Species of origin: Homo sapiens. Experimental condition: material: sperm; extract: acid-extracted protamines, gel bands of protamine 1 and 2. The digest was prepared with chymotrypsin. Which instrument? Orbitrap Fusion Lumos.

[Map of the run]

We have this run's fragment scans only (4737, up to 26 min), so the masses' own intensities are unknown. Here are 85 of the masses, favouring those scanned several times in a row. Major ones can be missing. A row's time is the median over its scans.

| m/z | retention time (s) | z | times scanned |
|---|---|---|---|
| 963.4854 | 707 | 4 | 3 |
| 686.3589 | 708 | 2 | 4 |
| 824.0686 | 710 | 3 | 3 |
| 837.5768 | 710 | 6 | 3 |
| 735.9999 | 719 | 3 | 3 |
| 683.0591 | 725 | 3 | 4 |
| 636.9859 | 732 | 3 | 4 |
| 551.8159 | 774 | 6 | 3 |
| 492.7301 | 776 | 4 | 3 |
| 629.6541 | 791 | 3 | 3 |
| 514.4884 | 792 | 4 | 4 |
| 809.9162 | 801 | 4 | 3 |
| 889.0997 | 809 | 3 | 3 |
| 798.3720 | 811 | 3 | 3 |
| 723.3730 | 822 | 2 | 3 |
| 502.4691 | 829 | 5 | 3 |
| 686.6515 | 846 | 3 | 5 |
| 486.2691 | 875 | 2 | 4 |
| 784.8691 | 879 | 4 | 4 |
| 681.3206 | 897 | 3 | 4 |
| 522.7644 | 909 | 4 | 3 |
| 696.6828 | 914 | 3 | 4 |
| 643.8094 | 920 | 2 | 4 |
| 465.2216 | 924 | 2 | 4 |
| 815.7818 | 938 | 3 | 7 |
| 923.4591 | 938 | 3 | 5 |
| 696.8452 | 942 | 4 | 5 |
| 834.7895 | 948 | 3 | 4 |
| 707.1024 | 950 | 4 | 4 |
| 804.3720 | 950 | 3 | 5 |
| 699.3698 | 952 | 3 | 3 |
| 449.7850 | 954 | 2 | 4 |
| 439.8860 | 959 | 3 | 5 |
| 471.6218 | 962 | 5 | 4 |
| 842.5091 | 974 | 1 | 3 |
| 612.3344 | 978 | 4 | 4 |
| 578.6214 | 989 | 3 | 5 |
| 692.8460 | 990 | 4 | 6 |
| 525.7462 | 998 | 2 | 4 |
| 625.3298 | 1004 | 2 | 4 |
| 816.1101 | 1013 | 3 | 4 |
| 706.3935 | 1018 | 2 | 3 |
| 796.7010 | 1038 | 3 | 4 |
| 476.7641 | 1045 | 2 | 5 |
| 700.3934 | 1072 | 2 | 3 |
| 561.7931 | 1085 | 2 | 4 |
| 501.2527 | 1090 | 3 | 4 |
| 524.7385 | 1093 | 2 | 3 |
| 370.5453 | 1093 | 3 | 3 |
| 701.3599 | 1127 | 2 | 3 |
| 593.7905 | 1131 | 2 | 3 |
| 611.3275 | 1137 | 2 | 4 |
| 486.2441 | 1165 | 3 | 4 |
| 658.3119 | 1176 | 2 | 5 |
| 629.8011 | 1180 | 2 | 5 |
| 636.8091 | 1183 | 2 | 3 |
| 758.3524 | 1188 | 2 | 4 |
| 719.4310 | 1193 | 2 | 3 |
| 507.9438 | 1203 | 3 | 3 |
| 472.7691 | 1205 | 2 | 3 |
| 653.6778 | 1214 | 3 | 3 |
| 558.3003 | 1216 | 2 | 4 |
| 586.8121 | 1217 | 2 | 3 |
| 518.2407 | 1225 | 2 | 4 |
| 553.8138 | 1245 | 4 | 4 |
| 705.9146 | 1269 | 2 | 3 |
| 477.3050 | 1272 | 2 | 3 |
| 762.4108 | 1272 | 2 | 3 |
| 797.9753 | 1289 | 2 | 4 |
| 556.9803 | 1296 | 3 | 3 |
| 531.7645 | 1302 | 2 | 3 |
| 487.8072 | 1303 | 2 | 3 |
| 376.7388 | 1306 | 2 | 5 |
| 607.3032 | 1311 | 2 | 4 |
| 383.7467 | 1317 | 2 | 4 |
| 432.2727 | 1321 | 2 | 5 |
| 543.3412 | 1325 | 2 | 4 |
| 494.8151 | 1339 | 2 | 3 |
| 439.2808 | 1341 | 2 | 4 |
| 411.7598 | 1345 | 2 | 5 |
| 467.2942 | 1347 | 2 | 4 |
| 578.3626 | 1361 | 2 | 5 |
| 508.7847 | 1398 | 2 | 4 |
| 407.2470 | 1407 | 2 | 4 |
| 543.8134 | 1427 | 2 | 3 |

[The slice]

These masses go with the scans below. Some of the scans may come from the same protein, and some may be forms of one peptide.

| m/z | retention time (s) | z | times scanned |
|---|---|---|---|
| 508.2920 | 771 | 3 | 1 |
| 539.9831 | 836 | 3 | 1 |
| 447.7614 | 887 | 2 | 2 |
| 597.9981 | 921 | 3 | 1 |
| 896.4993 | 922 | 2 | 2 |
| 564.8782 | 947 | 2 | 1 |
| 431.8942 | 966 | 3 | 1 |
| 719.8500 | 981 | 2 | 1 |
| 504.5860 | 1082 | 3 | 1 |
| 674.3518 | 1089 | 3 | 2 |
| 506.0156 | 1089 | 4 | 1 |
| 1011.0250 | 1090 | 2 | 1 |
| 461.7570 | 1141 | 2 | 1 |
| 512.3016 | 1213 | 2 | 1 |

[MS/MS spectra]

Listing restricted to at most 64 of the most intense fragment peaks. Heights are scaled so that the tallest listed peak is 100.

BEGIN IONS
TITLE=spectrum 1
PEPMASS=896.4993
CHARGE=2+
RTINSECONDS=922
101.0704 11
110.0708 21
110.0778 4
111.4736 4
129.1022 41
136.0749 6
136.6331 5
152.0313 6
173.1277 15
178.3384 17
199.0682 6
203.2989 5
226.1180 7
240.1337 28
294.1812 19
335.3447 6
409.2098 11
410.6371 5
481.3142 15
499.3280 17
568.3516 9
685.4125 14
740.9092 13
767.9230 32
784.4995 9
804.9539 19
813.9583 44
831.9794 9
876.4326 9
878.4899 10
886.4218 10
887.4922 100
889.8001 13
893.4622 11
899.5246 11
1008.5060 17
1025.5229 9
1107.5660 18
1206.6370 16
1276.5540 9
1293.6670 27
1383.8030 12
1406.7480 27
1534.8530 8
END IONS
Possible identities: {"Q[Deamidated]KKLSVVDQEKVDKF": "secure"}
Peak labels: 887.4922 [precursor-H2O^2], 813.9583 [b14^2], 767.9230 [y13^2], 240.1337 [b2-H2O], 1293.6670 [y11], 1406.7480 [y12], 294.1812 [y2], 804.9539 [b14-H2O^2], 1107.5660 [y9], 1008.5060 [y8], 499.3280 [b4], 1206.6370 [y10], 481.3142 [b4-H2O], 685.4125 [b6], 740.9092 [b13-H2O^2], 1383.8030 [b12], 409.2098 [y3], 101.0704 [Imm-Q], 893.4622 [y7], 899.5246 [b8], 876.4326 [y7-NH3], 831.9794 [y14^2], 784.4995 [b7], 568.3516 [b5-H2O], 1534.8530 [y13]

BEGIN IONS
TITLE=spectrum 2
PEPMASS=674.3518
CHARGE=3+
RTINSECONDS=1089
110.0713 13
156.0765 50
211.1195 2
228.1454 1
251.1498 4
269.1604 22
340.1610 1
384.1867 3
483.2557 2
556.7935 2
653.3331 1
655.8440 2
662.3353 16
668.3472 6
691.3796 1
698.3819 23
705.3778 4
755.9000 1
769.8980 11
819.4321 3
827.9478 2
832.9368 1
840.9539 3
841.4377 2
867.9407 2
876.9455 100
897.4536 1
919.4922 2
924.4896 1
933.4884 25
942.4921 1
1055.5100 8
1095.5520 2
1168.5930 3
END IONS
Possible identities: {"AREILDSRGNPTVEVDLH": "secure"}
Peak labels: 876.9455 [b16^2], 156.0765 [y1], 933.4884 [b17^2], 698.3819 [b6], 269.1604 [y2], 662.3353 [y12^2], 110.0713 [Imm-H], 769.8980 [b14^2], 668.3472 [precursor-H2O^3], 705.3778 [b13^2], 251.1498 [y2-H2O], 819.4321 [b15^2], 384.1867 [y3], 556.7935 [b10^2], 1095.5520 [b10-NH3], 211.1195 [b2-NH3], 655.8440 [b12^2], 483.2557 [y4], 867.9407 [b16-H2O^2], 653.3331 [y12-H2O^2], 897.4536 [y16^2], 228.1454 [b2], 832.9368 [y15^2], 924.4896 [b8-NH3], 340.1610 [b3-NH3]

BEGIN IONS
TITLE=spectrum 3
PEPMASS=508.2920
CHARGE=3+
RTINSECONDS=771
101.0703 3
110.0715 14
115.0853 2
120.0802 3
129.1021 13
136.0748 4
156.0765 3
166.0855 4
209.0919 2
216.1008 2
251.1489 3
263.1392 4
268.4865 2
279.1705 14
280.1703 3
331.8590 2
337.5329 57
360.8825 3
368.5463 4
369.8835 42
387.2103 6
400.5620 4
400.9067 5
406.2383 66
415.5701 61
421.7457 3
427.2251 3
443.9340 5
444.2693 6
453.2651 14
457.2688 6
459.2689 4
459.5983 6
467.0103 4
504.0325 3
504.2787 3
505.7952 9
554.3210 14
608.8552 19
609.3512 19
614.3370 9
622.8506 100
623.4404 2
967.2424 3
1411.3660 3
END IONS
Possible identities: {"KGKRRSEAPPHIF": "uncertain", "RGKKRSEAPPHIF": "outside chance"}
Peak labels (best match): 622.8506 [b11^2], 110.0715 [Imm-H], 554.3210 [b10^2], 279.1705 [y2], 505.7952 [b9^2], 614.3370 [b11-NH3^2], 457.2688 [b8^2], 166.0855 [y1], 421.7457 [b7^2], 120.0802 [Imm-F]

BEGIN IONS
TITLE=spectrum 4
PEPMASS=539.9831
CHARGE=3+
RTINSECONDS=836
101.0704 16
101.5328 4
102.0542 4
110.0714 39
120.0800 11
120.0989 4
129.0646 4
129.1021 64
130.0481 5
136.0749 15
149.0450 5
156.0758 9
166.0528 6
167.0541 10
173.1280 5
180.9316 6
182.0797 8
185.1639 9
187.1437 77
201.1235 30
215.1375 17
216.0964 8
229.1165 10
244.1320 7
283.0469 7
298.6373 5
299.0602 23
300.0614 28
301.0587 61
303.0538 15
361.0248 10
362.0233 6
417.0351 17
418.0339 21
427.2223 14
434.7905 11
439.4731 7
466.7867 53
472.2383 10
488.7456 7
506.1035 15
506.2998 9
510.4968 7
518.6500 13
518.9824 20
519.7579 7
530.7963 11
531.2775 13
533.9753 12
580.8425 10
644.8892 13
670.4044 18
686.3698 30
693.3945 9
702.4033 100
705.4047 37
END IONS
Possible identities: {"TLDKLDVKGKRVVM[Oxidation]": "probable"}
Peak labels: 702.4033 [y12^2], 187.1437 [a2], 466.7867 [y8^2], 705.4047 [y6], 201.1235 [y2-CH4SO], 686.3698 [b6], 518.9824 [precursor-CH4SO^3 M+1], 670.4044 [y12-CH4SO^2], 215.1375 [b2], 518.6500 [precursor-CH4SO^3], 644.8892 [y11^2], 533.9753 [precursor-H2O^3], 434.7905 [y8-CH4SO^2], 580.8425 [y10^2], 472.2383 [int(DKLD)], 693.3945 [y12-H2O^2], 506.2998 [y13^3], 166.0528 [y1], 102.0542 [y1-CH4SO]

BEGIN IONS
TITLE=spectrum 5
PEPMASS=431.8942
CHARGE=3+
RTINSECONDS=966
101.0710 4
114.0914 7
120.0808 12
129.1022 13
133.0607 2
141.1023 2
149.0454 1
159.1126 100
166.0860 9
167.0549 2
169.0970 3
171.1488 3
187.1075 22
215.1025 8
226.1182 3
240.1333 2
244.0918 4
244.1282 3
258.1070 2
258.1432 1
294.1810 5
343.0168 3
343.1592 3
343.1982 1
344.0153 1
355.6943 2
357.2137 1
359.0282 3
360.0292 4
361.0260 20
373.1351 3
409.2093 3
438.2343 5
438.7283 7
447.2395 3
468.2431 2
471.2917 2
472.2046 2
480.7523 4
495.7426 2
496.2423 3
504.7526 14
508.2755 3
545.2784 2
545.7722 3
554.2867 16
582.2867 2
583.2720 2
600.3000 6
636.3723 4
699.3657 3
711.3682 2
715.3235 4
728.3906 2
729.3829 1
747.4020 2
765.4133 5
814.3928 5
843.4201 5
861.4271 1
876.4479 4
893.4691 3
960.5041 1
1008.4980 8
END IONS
Compared with scan 1, this peptide measures about 498.32 Da lighter. The peaks in common include scan 1's y2, y3, y7 and y8.
Possible identities: {"SVVDQEKVDKF": "secure"}
Peak labels: 159.1126 [a2], 187.1075 [b2], 554.2867 [y9^2], 504.7526 [y8^2], 120.0808 [Imm-F], 166.0860 [y1], 215.1025 [int(VD)], 1008.4980 [y8], 438.7283 [y7-NH3^2], 765.4133 [y6], 294.1810 [y2], 438.2343 [y7-H2O^2], 636.3723 [y5], 244.0918 [int(DQ)], 101.0710 [Imm-Q], 876.4479 [y7-NH3], 409.2093 [y3], 447.2395 [y7^2], 169.0970 [b2-H2O], 343.1592 [int(VDQ)], 496.2423 [y8-NH3^2], 244.1282 [int(DK)], 893.4691 [y7], 508.2755 [y4], 373.1351 [int(DQE)], 545.7722 [y9-NH3^2], 545.2784 [y9-H2O^2], 471.2917 [int(KVDK)], 747.4020 [y6-H2O], 472.2046 [int(VDQE)], 240.1333 [int(EK-H2O)], 258.1070 [int(QE)], 495.7426 [y8-H2O^2], 343.1982 [int(KVD)], 357.2137 [int(EKV)], 258.1432 [int(EK)]

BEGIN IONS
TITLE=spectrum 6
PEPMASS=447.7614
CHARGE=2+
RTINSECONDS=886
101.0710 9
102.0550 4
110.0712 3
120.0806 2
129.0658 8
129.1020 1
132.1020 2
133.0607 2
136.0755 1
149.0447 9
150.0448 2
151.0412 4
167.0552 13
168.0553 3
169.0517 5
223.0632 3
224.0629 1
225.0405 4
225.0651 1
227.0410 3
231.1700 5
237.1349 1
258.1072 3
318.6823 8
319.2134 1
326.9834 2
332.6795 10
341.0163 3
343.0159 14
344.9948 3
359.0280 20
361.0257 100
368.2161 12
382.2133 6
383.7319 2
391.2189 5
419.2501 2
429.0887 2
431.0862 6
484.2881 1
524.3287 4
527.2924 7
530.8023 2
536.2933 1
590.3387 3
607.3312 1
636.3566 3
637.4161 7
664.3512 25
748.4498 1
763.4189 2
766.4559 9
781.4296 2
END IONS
Possible identities: {"GAELRHVL": "uncertain", "GAEIRHVL": "uncertain"}
Peak labels (best match): 664.3512 [b6], 332.6795 [b6^2], 101.0710 [a2], 766.4559 [y6], 129.0658 [b2], 527.2924 [b5], 637.4161 [y5], 382.2133 [b7^2], 231.1700 [y2], 524.3287 [y4], 102.0550 [Imm-E], 636.3566 [a6], 110.0712 [Imm-H], 258.1072 [b3], 383.7319 [y6^2], 419.2501 [y7^2], 132.1020 [y1], 763.4189 [b7], 748.4498 [y6-H2O], 536.2933 [int(ELRH)], 319.2134 [y5^2]

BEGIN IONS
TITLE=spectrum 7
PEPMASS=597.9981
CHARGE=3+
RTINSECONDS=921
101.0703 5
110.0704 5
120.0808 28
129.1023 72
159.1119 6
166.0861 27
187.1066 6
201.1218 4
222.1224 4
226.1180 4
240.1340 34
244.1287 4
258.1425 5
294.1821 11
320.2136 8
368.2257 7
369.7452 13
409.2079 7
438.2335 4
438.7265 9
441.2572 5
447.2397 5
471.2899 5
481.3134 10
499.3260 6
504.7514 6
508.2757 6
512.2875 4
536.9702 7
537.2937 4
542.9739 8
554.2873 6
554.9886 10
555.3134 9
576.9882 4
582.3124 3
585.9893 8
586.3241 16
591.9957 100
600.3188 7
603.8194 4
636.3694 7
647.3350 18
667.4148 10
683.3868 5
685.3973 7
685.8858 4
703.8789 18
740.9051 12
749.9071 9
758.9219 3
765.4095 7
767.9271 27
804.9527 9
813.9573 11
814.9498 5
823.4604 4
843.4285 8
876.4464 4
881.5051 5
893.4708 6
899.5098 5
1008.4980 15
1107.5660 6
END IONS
Same neutral mass as scan 1, in a different charge state and at about the same time. Shared peaks include scan 1's b8, b14^2, y2, y3, y7, y8, y9 and y13^2.
Possible identities: {"Q[Deamidated]KKLSVVDQEKVDKF": "secure"}
Peak labels: 591.9957 [precursor-H2O^3], 240.1340 [b2-H2O], 120.0808 [Imm-F], 767.9271 [y13^2], 166.0861 [y1], 703.8789 [y12^2], 647.3350 [y11^2], 1008.4980 [y8], 740.9051 [b13-H2O^2], 813.9573 [b14^2], 294.1821 [y2], 481.3134 [b4-H2O], 554.9886 [y14^3], 667.4148 [b6-H2O], 804.9527 [b14-H2O^2], 749.9071 [b13^2], 438.7265 [y7-NH3^2], 368.2257 [b3-H2O], 409.2079 [y3], 636.3694 [y5], 765.4095 [y6], 499.3260 [b4], 554.2873 [y9^2], 1107.5660 [y9], 504.7514 [y8^2], 508.2757 [y4], 893.4708 [y7], 187.1066 [int(SV)], 159.1119 [int(SV-CO)], 441.2572 [b8-H2O^2], 447.2397 [y7^2], 101.0703 [Imm-Q], 683.3868 [b12-H2O^2], 471.2899 [int(KVDK)], 899.5098 [b8], 881.5051 [b8-H2O], 258.1425 [b2], 244.1287 [int(DK)], 603.8194 [y10^2], 876.4464 [y7-NH3], 438.2335 [y7-H2O^2], 823.4604 [y14-NH3^2], 201.1218 [int(LS)], 512.2875 [y13^3], 758.9219 [y13-H2O^2]

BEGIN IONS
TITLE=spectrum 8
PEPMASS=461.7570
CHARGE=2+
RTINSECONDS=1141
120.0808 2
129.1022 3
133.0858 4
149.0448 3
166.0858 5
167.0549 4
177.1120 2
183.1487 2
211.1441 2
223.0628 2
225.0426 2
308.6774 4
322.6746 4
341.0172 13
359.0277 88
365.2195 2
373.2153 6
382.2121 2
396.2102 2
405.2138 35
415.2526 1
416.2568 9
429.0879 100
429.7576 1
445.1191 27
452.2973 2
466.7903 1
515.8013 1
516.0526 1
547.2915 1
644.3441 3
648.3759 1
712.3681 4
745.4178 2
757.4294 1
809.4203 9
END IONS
Possible identities: {"IPGTKM[Oxidation]IF": "secure"}
Peak labels: 405.2138 [y7^2], 809.4203 [y7], 373.2153 [y7-CH4SO^2], 166.0858 [y1], 712.3681 [y6], 322.6746 [b6^2], 644.3441 [b6], 183.1487 [a2], 120.0808 [Imm-F], 396.2102 [y7-H2O^2], 211.1441 [b2], 745.4178 [y7-CH4SO], 429.7576 [precursor-CH4SO^2], 757.4294 [b7]

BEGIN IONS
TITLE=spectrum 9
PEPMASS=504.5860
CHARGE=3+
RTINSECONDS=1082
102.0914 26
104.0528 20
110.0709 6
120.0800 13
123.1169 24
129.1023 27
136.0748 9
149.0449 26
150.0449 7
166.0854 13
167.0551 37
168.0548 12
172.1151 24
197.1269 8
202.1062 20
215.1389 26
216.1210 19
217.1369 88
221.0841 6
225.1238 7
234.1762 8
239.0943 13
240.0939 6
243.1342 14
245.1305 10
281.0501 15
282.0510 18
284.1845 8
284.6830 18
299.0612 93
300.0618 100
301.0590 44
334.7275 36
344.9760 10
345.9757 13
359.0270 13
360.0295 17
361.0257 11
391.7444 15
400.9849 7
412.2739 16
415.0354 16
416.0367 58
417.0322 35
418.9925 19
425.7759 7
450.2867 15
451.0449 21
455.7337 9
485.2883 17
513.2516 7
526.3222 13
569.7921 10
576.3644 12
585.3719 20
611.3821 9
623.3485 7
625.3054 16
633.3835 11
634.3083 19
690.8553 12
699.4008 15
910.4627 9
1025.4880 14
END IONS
Possible identities: {"MLELDGTENKSKF": "uncertain", "MIELDGTENKSKF": "uncertain"}
Peak labels (best match): 217.1369 [a2], 104.0528 [Imm-M], 634.3083 [y11^2], 625.3054 [y11-H2O^2], 1025.4880 [y9], 166.0854 [y1], 120.0800 [Imm-F], 690.8553 [y12^2], 245.1305 [b2], 569.7921 [y10^2], 455.7337 [y8^2], 910.4627 [y8], 623.3485 [y5], 513.2516 [y9^2]

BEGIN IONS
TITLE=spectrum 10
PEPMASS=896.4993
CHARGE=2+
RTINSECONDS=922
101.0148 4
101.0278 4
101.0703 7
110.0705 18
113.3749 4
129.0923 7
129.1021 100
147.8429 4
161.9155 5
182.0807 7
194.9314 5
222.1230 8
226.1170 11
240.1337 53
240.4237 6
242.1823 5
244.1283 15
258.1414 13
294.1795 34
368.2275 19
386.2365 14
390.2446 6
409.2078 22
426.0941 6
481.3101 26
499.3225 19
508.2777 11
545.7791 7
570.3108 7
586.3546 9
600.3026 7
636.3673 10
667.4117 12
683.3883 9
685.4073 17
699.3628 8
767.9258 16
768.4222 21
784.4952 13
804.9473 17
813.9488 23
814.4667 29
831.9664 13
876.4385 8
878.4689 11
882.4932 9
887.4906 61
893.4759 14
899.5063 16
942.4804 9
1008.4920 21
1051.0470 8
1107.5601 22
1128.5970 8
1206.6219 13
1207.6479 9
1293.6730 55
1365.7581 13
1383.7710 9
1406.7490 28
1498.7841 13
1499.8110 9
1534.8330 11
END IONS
The same precursor as scan 1 and at about the same time. Shared peaks include scan 1's y8, y9, y10, y11, y12, y13, y13^2 and y14^2.
Possible identities: {"Q[Deamidated]KKLSVVDQEKVDKF": "secure"}
Peak labels: 887.4906 [precursor-H2O^2], 1293.6730 [y11], 240.1337 [b2-H2O], 294.1795 [y2], 1406.7490 [y12], 481.3101 [b4-H2O], 813.9488 [b14^2], 1107.5601 [y9], 409.2078 [y3], 768.4222 [y13^2 M+1], 1008.4920 [y8], 499.3225 [b4], 368.2275 [b3-H2O], 804.9473 [b14-H2O^2], 685.4073 [b6], 899.5063 [b8], 767.9258 [y13^2], 244.1283 [int(DK)], 386.2365 [b3], 893.4759 [y7], 258.1414 [b2], 784.4952 [b7], 1206.6219 [y10], 1365.7581 [b12-H2O], 831.9664 [y14^2], 1498.7841 [b13], 667.4117 [b6-H2O], 508.2777 [y4], 1534.8330 [y13], 636.3673 [y5], 1383.7710 [b12], 882.4932 [b8-NH3], 683.3883 [b12-H2O^2], 586.3546 [b5], 876.4385 [y7-NH3], 545.7791 [y9-NH3^2], 101.0703 [Imm-Q], 570.3108 [b10-NH3^2], 242.1823 [int(KL)]

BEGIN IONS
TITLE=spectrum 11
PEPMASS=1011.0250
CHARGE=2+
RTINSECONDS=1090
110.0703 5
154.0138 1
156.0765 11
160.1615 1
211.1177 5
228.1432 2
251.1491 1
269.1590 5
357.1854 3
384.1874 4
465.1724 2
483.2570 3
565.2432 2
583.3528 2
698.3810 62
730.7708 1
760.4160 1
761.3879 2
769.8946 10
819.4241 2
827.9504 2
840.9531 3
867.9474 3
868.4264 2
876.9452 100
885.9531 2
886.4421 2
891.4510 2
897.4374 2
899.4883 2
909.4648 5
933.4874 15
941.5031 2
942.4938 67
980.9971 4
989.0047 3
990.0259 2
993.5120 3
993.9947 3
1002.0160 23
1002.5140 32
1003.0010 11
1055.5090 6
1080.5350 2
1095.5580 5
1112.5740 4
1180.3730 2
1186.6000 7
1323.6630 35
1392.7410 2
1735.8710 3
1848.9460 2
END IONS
The same neutral mass as scan 2, at another charge and at about the same time. Recurring here: that scan's b15^2, b16^2, b17^2, y1, y2, y3, y4 and y16^2.
Possible identities: {"AREILDSRGNPTVEVDLH": "secure"}
Peak labels: 876.9452 [b16^2], 698.3810 [b6], 1323.6630 [y12], 1002.5140 [precursor-NH3^2], 1002.0160 [precursor-H2O^2], 933.4874 [b17^2], 156.0765 [y1], 769.8946 [b14^2], 1095.5580 [b10-NH3], 269.1590 [y2], 909.4648 [y8], 211.1177 [b2-NH3], 110.0703 [Imm-H], 384.1874 [y3], 1112.5740 [b10], 357.1854 [b3], 1735.8710 [b16-NH3], 483.2570 [y4], 867.9474 [b16-H2O^2], 1080.5350 [y10], 583.3528 [b5], 868.4264 [b16-NH3^2], 1392.7410 [b13-NH3], 1848.9460 [b17-NH3], 228.1432 [b2], 941.5031 [b8], 819.4241 [b15^2], 761.3879 [b14-NH3^2], 897.4374 [y16^2], 891.4510 [y8-H2O], 251.1491 [y2-H2O]

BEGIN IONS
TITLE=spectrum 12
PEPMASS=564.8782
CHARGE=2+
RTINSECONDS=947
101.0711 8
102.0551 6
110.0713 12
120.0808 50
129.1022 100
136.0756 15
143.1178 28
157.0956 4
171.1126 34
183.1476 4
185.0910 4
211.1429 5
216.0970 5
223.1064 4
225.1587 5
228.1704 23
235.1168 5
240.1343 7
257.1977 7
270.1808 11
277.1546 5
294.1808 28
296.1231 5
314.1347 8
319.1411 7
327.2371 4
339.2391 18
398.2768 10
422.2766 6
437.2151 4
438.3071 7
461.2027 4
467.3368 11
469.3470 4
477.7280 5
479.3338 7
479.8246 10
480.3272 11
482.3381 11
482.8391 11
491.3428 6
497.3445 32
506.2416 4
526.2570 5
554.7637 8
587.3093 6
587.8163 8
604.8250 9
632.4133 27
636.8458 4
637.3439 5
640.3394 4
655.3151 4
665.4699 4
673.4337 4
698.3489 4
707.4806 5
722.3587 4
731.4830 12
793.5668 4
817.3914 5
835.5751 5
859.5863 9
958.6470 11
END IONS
Possible identities: {"AVVKVPLKKF": "secure"}
Peak labels: 120.0808 [Imm-F], 171.1126 [b2], 497.3445 [b5], 143.1178 [a2], 294.1808 [y2], 632.4133 [y5], 228.1704 [int(VK)], 339.2391 [int(PLK)], 731.4830 [y6], 482.8391 [b9^2 M+1], 482.3381 [b9^2], 958.6470 [y8], 467.3368 [int(PLKK)], 270.1808 [b3], 480.3272 [y8^2 M+1], 479.8246 [y8^2], 398.2768 [b4], 257.1977 [int(KK)], 479.3338 [b5-H2O], 438.3071 [int(KVPL)], 422.2766 [y3], 277.1546 [y2-NH3], 707.4806 [b7], 835.5751 [b8], 211.1429 [int(PL)], 183.1476 [int(PL-CO)], 469.3470 [a5], 327.2371 [int(VVK)]

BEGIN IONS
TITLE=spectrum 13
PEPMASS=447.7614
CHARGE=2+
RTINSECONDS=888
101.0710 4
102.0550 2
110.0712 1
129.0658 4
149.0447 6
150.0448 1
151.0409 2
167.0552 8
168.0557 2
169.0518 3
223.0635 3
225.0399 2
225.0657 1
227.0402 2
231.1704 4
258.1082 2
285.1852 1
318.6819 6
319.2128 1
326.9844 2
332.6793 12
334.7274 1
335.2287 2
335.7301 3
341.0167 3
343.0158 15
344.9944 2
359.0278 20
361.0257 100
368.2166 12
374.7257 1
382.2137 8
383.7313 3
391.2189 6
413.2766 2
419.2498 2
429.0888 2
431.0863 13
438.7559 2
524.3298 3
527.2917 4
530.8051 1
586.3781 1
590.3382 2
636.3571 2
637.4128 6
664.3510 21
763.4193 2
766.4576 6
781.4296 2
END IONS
Possible identities: {"GAELRHVL": "uncertain", "GAEIRHVL": "uncertain"}
Peak labels (best match): 664.3510 [b6], 332.6793 [b6^2], 382.2137 [b7^2], 766.4576 [y6], 637.4128 [y5], 129.0658 [b2], 527.2917 [b5], 101.0710 [a2], 231.1704 [y2], 524.3298 [y4], 383.7313 [y6^2], 419.2498 [y7^2], 763.4193 [b7], 258.1082 [b3], 102.0550 [Imm-E], 636.3571 [a6], 438.7559 [precursor-H2O^2], 110.0712 [Imm-H], 319.2128 [y5^2], 374.7257 [y6-H2O^2]

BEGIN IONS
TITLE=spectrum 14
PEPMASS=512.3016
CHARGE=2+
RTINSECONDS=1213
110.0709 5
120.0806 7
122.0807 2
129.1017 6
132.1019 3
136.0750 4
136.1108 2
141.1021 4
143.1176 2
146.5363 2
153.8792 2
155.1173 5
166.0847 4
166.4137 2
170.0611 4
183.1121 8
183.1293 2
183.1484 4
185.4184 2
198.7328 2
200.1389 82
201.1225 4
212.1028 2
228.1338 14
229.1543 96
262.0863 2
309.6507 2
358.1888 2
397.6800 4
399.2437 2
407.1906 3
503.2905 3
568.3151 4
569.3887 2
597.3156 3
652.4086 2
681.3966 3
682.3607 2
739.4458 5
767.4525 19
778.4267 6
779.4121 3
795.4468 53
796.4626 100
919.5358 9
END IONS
Possible identities: {"NIGSRGPLPL": "secure"}
Peak labels: 796.4626 [y8], 229.1543 [y2], 200.1389 [a2], 795.4468 [b8], 767.4525 [a8], 228.1338 [b2], 778.4267 [b8-NH3], 739.4458 [y7], 132.1019 [y1], 503.2905 [precursor-H2O^2], 652.4086 [y6], 682.3607 [b7]

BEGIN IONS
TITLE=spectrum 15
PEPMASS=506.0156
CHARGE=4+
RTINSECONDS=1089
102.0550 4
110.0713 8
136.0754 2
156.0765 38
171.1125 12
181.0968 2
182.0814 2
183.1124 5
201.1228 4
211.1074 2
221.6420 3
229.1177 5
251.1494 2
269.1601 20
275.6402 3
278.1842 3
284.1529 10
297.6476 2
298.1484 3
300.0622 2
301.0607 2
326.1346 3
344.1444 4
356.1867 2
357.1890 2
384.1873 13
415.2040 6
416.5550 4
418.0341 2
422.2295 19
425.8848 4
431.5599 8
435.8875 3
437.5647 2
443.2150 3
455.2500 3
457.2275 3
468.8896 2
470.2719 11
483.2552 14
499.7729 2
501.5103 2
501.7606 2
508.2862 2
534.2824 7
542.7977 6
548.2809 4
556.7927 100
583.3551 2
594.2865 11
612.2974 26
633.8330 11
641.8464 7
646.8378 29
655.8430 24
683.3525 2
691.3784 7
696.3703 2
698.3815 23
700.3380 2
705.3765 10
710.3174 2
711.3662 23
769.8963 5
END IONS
Same neutral mass as scan 2, in a different charge state and at about the same time. Shared peaks include scan 2's b10^2, b12^2, b13^2, b14^2, y1, y2, y3 and y4.
Possible identities: {"AREILDSRGNPTVEVDLH": "secure"}
Peak labels: 556.7927 [b10^2], 156.0765 [y1], 646.8378 [b12-H2O^2], 612.2974 [y5], 655.8430 [b12^2], 698.3815 [b6], 711.3662 [y6], 269.1601 [y2], 483.2552 [y4], 384.1873 [y3], 594.2865 [y5-H2O], 470.2719 [b4], 705.3765 [b13^2], 110.0713 [Imm-H], 415.2040 [int(SRGN)], 769.8963 [b14^2], 229.1177 [int(LD)], 183.1124 [int(TV-H2O)], 548.2809 [b10-NH3^2], 344.1444 [int(EVD)], 201.1228 [int(TV)], 102.0550 [Imm-E], 443.2150 [int(VEVD)], 326.1346 [int(EVD-H2O)], 457.2275 [int(EVDL)], 251.1494 [y2-H2O], 501.7606 [precursor-NH3^4], 501.5103 [precursor-H2O^4], 437.5647 [b12^3], 499.7729 [b9^2], 357.1890 [b3], 356.1867 [y6^2], 583.3551 [b5], 696.3703 [b13-H2O^2], 297.6476 [y5-H2O^2]

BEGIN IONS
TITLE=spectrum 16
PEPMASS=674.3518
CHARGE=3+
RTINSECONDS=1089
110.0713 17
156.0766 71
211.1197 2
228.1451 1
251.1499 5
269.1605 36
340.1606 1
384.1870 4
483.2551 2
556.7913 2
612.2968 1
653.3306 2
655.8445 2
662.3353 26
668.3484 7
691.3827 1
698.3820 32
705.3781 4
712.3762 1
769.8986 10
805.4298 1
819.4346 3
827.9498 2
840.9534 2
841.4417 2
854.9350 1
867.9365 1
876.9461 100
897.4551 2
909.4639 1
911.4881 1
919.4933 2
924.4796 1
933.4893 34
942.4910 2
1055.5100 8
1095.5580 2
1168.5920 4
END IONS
The same precursor as scan 2 and at about the same time. Shared peaks include scan 2's b16^2, b17^2, y1, y2, y3, y4, y12^2 and y16^2.
Possible identities: {"AREILDSRGNPTVEVDLH": "secure"}
Peak labels: 876.9461 [b16^2], 156.0766 [y1], 269.1605 [y2], 933.4893 [b17^2], 698.3820 [b6], 662.3353 [y12^2], 110.0713 [Imm-H], 769.8986 [b14^2], 668.3484 [precursor-H2O^3], 251.1499 [y2-H2O], 705.3781 [b13^2], 384.1870 [y3], 819.4346 [b15^2], 653.3306 [y12-H2O^2], 483.2551 [y4], 211.1197 [b2-NH3], 655.8445 [b12^2], 556.7913 [b10^2], 1095.5580 [b10-NH3], 897.4551 [y16^2], 612.2968 [y5], 909.4639 [y8], 228.1451 [b2], 340.1606 [b3-NH3], 867.9365 [b16-H2O^2], 924.4796 [b8-NH3]

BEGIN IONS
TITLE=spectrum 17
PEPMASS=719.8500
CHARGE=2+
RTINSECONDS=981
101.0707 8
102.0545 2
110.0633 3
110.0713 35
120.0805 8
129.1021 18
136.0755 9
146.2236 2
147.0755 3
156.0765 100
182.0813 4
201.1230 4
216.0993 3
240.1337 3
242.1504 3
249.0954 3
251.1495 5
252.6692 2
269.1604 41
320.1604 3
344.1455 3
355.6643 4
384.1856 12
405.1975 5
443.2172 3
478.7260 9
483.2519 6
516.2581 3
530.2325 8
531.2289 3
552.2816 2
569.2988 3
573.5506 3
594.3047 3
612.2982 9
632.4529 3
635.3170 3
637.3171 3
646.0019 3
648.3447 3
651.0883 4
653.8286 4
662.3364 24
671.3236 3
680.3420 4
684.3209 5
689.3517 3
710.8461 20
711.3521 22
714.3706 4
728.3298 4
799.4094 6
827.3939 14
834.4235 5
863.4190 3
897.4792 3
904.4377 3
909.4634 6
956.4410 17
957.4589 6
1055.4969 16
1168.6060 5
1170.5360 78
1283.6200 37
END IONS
Compared with scan 15, the neutral mass is about 582.35 Da lighter. Shared peaks include that scan's y1, y2, y3, y4 and y5. Shifted by that mass, divided by the ion's charge: that scan's b14^2 to 478.7260 (b9^2 here).
Possible identities: {"DSRGNPTVEVDLH": "secure"}
Peak labels: 156.0765 [y1], 1170.5360 [b11], 269.1604 [y2], 1283.6200 [b12], 110.0713 [Imm-H], 662.3364 [y12^2], 711.3521 [precursor-H2O^2 M+1], 710.8461 [precursor-H2O^2], 956.4410 [b9], 1055.4969 [b10], 827.3939 [b8], 384.1856 [y3], 612.2982 [y5], 478.7260 [b9^2], 530.2325 [b5], 799.4094 [a8], 483.2519 [y4], 909.4634 [y8], 405.1975 [b8-H2O^2], 251.1495 [y2-H2O], 653.8286 [y12-NH3^2], 728.3298 [b7], 355.6643 [b7-H2O^2], 201.1230 [int(TV)], 344.1455 [int(EVD)], 102.0545 [Imm-E]

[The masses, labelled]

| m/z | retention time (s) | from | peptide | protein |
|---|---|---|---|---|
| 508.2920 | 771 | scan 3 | KGKRRSEAPPHIF (uncertain) | - |
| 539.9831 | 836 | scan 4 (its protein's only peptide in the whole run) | TLDKLDVKGKRVVM[Oxidation] | PGK1 (rests on one peptide) |
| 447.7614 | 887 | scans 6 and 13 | GAELRHVL (I or L uncertain) | MYL1 (or a close relative) |
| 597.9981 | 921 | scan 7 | Q[Deamidated]KKLSVVDQEKVDKF | ENO3 |
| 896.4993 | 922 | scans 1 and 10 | Q[Deamidated]KKLSVVDQEKVDKF | ENO3 |
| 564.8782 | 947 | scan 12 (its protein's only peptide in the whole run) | AVVKVPLKKF | PGC (rests on one peptide) |
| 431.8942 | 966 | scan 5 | SVVDQEKVDKF | ENO3 |
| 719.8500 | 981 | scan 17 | DSRGNPTVEVDLH | ENO3 |
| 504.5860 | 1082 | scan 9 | MLELDGTENKSKF (I or L uncertain) | ENO3 (or a close relative) |
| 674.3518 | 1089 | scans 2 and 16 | AREILDSRGNPTVEVDLH | ENO3 |
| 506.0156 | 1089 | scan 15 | AREILDSRGNPTVEVDLH | ENO3 |
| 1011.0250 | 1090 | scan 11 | AREILDSRGNPTVEVDLH | ENO3 |
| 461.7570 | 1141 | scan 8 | IPGTKM[Oxidation]IF | CYCS |
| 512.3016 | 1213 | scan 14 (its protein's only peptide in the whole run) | NIGSRGPLPL | MATR3 (rests on one peptide) |

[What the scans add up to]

- Scans 1, 2, 5, 7, 9, 10, 11, 15, 16 and 17: 5 peptides of Beta-enolase (ENO3, P13929). These scans cover residues 8-25 and 79-106 of its 434 residues. 1 of the peptides could also come from a close relative.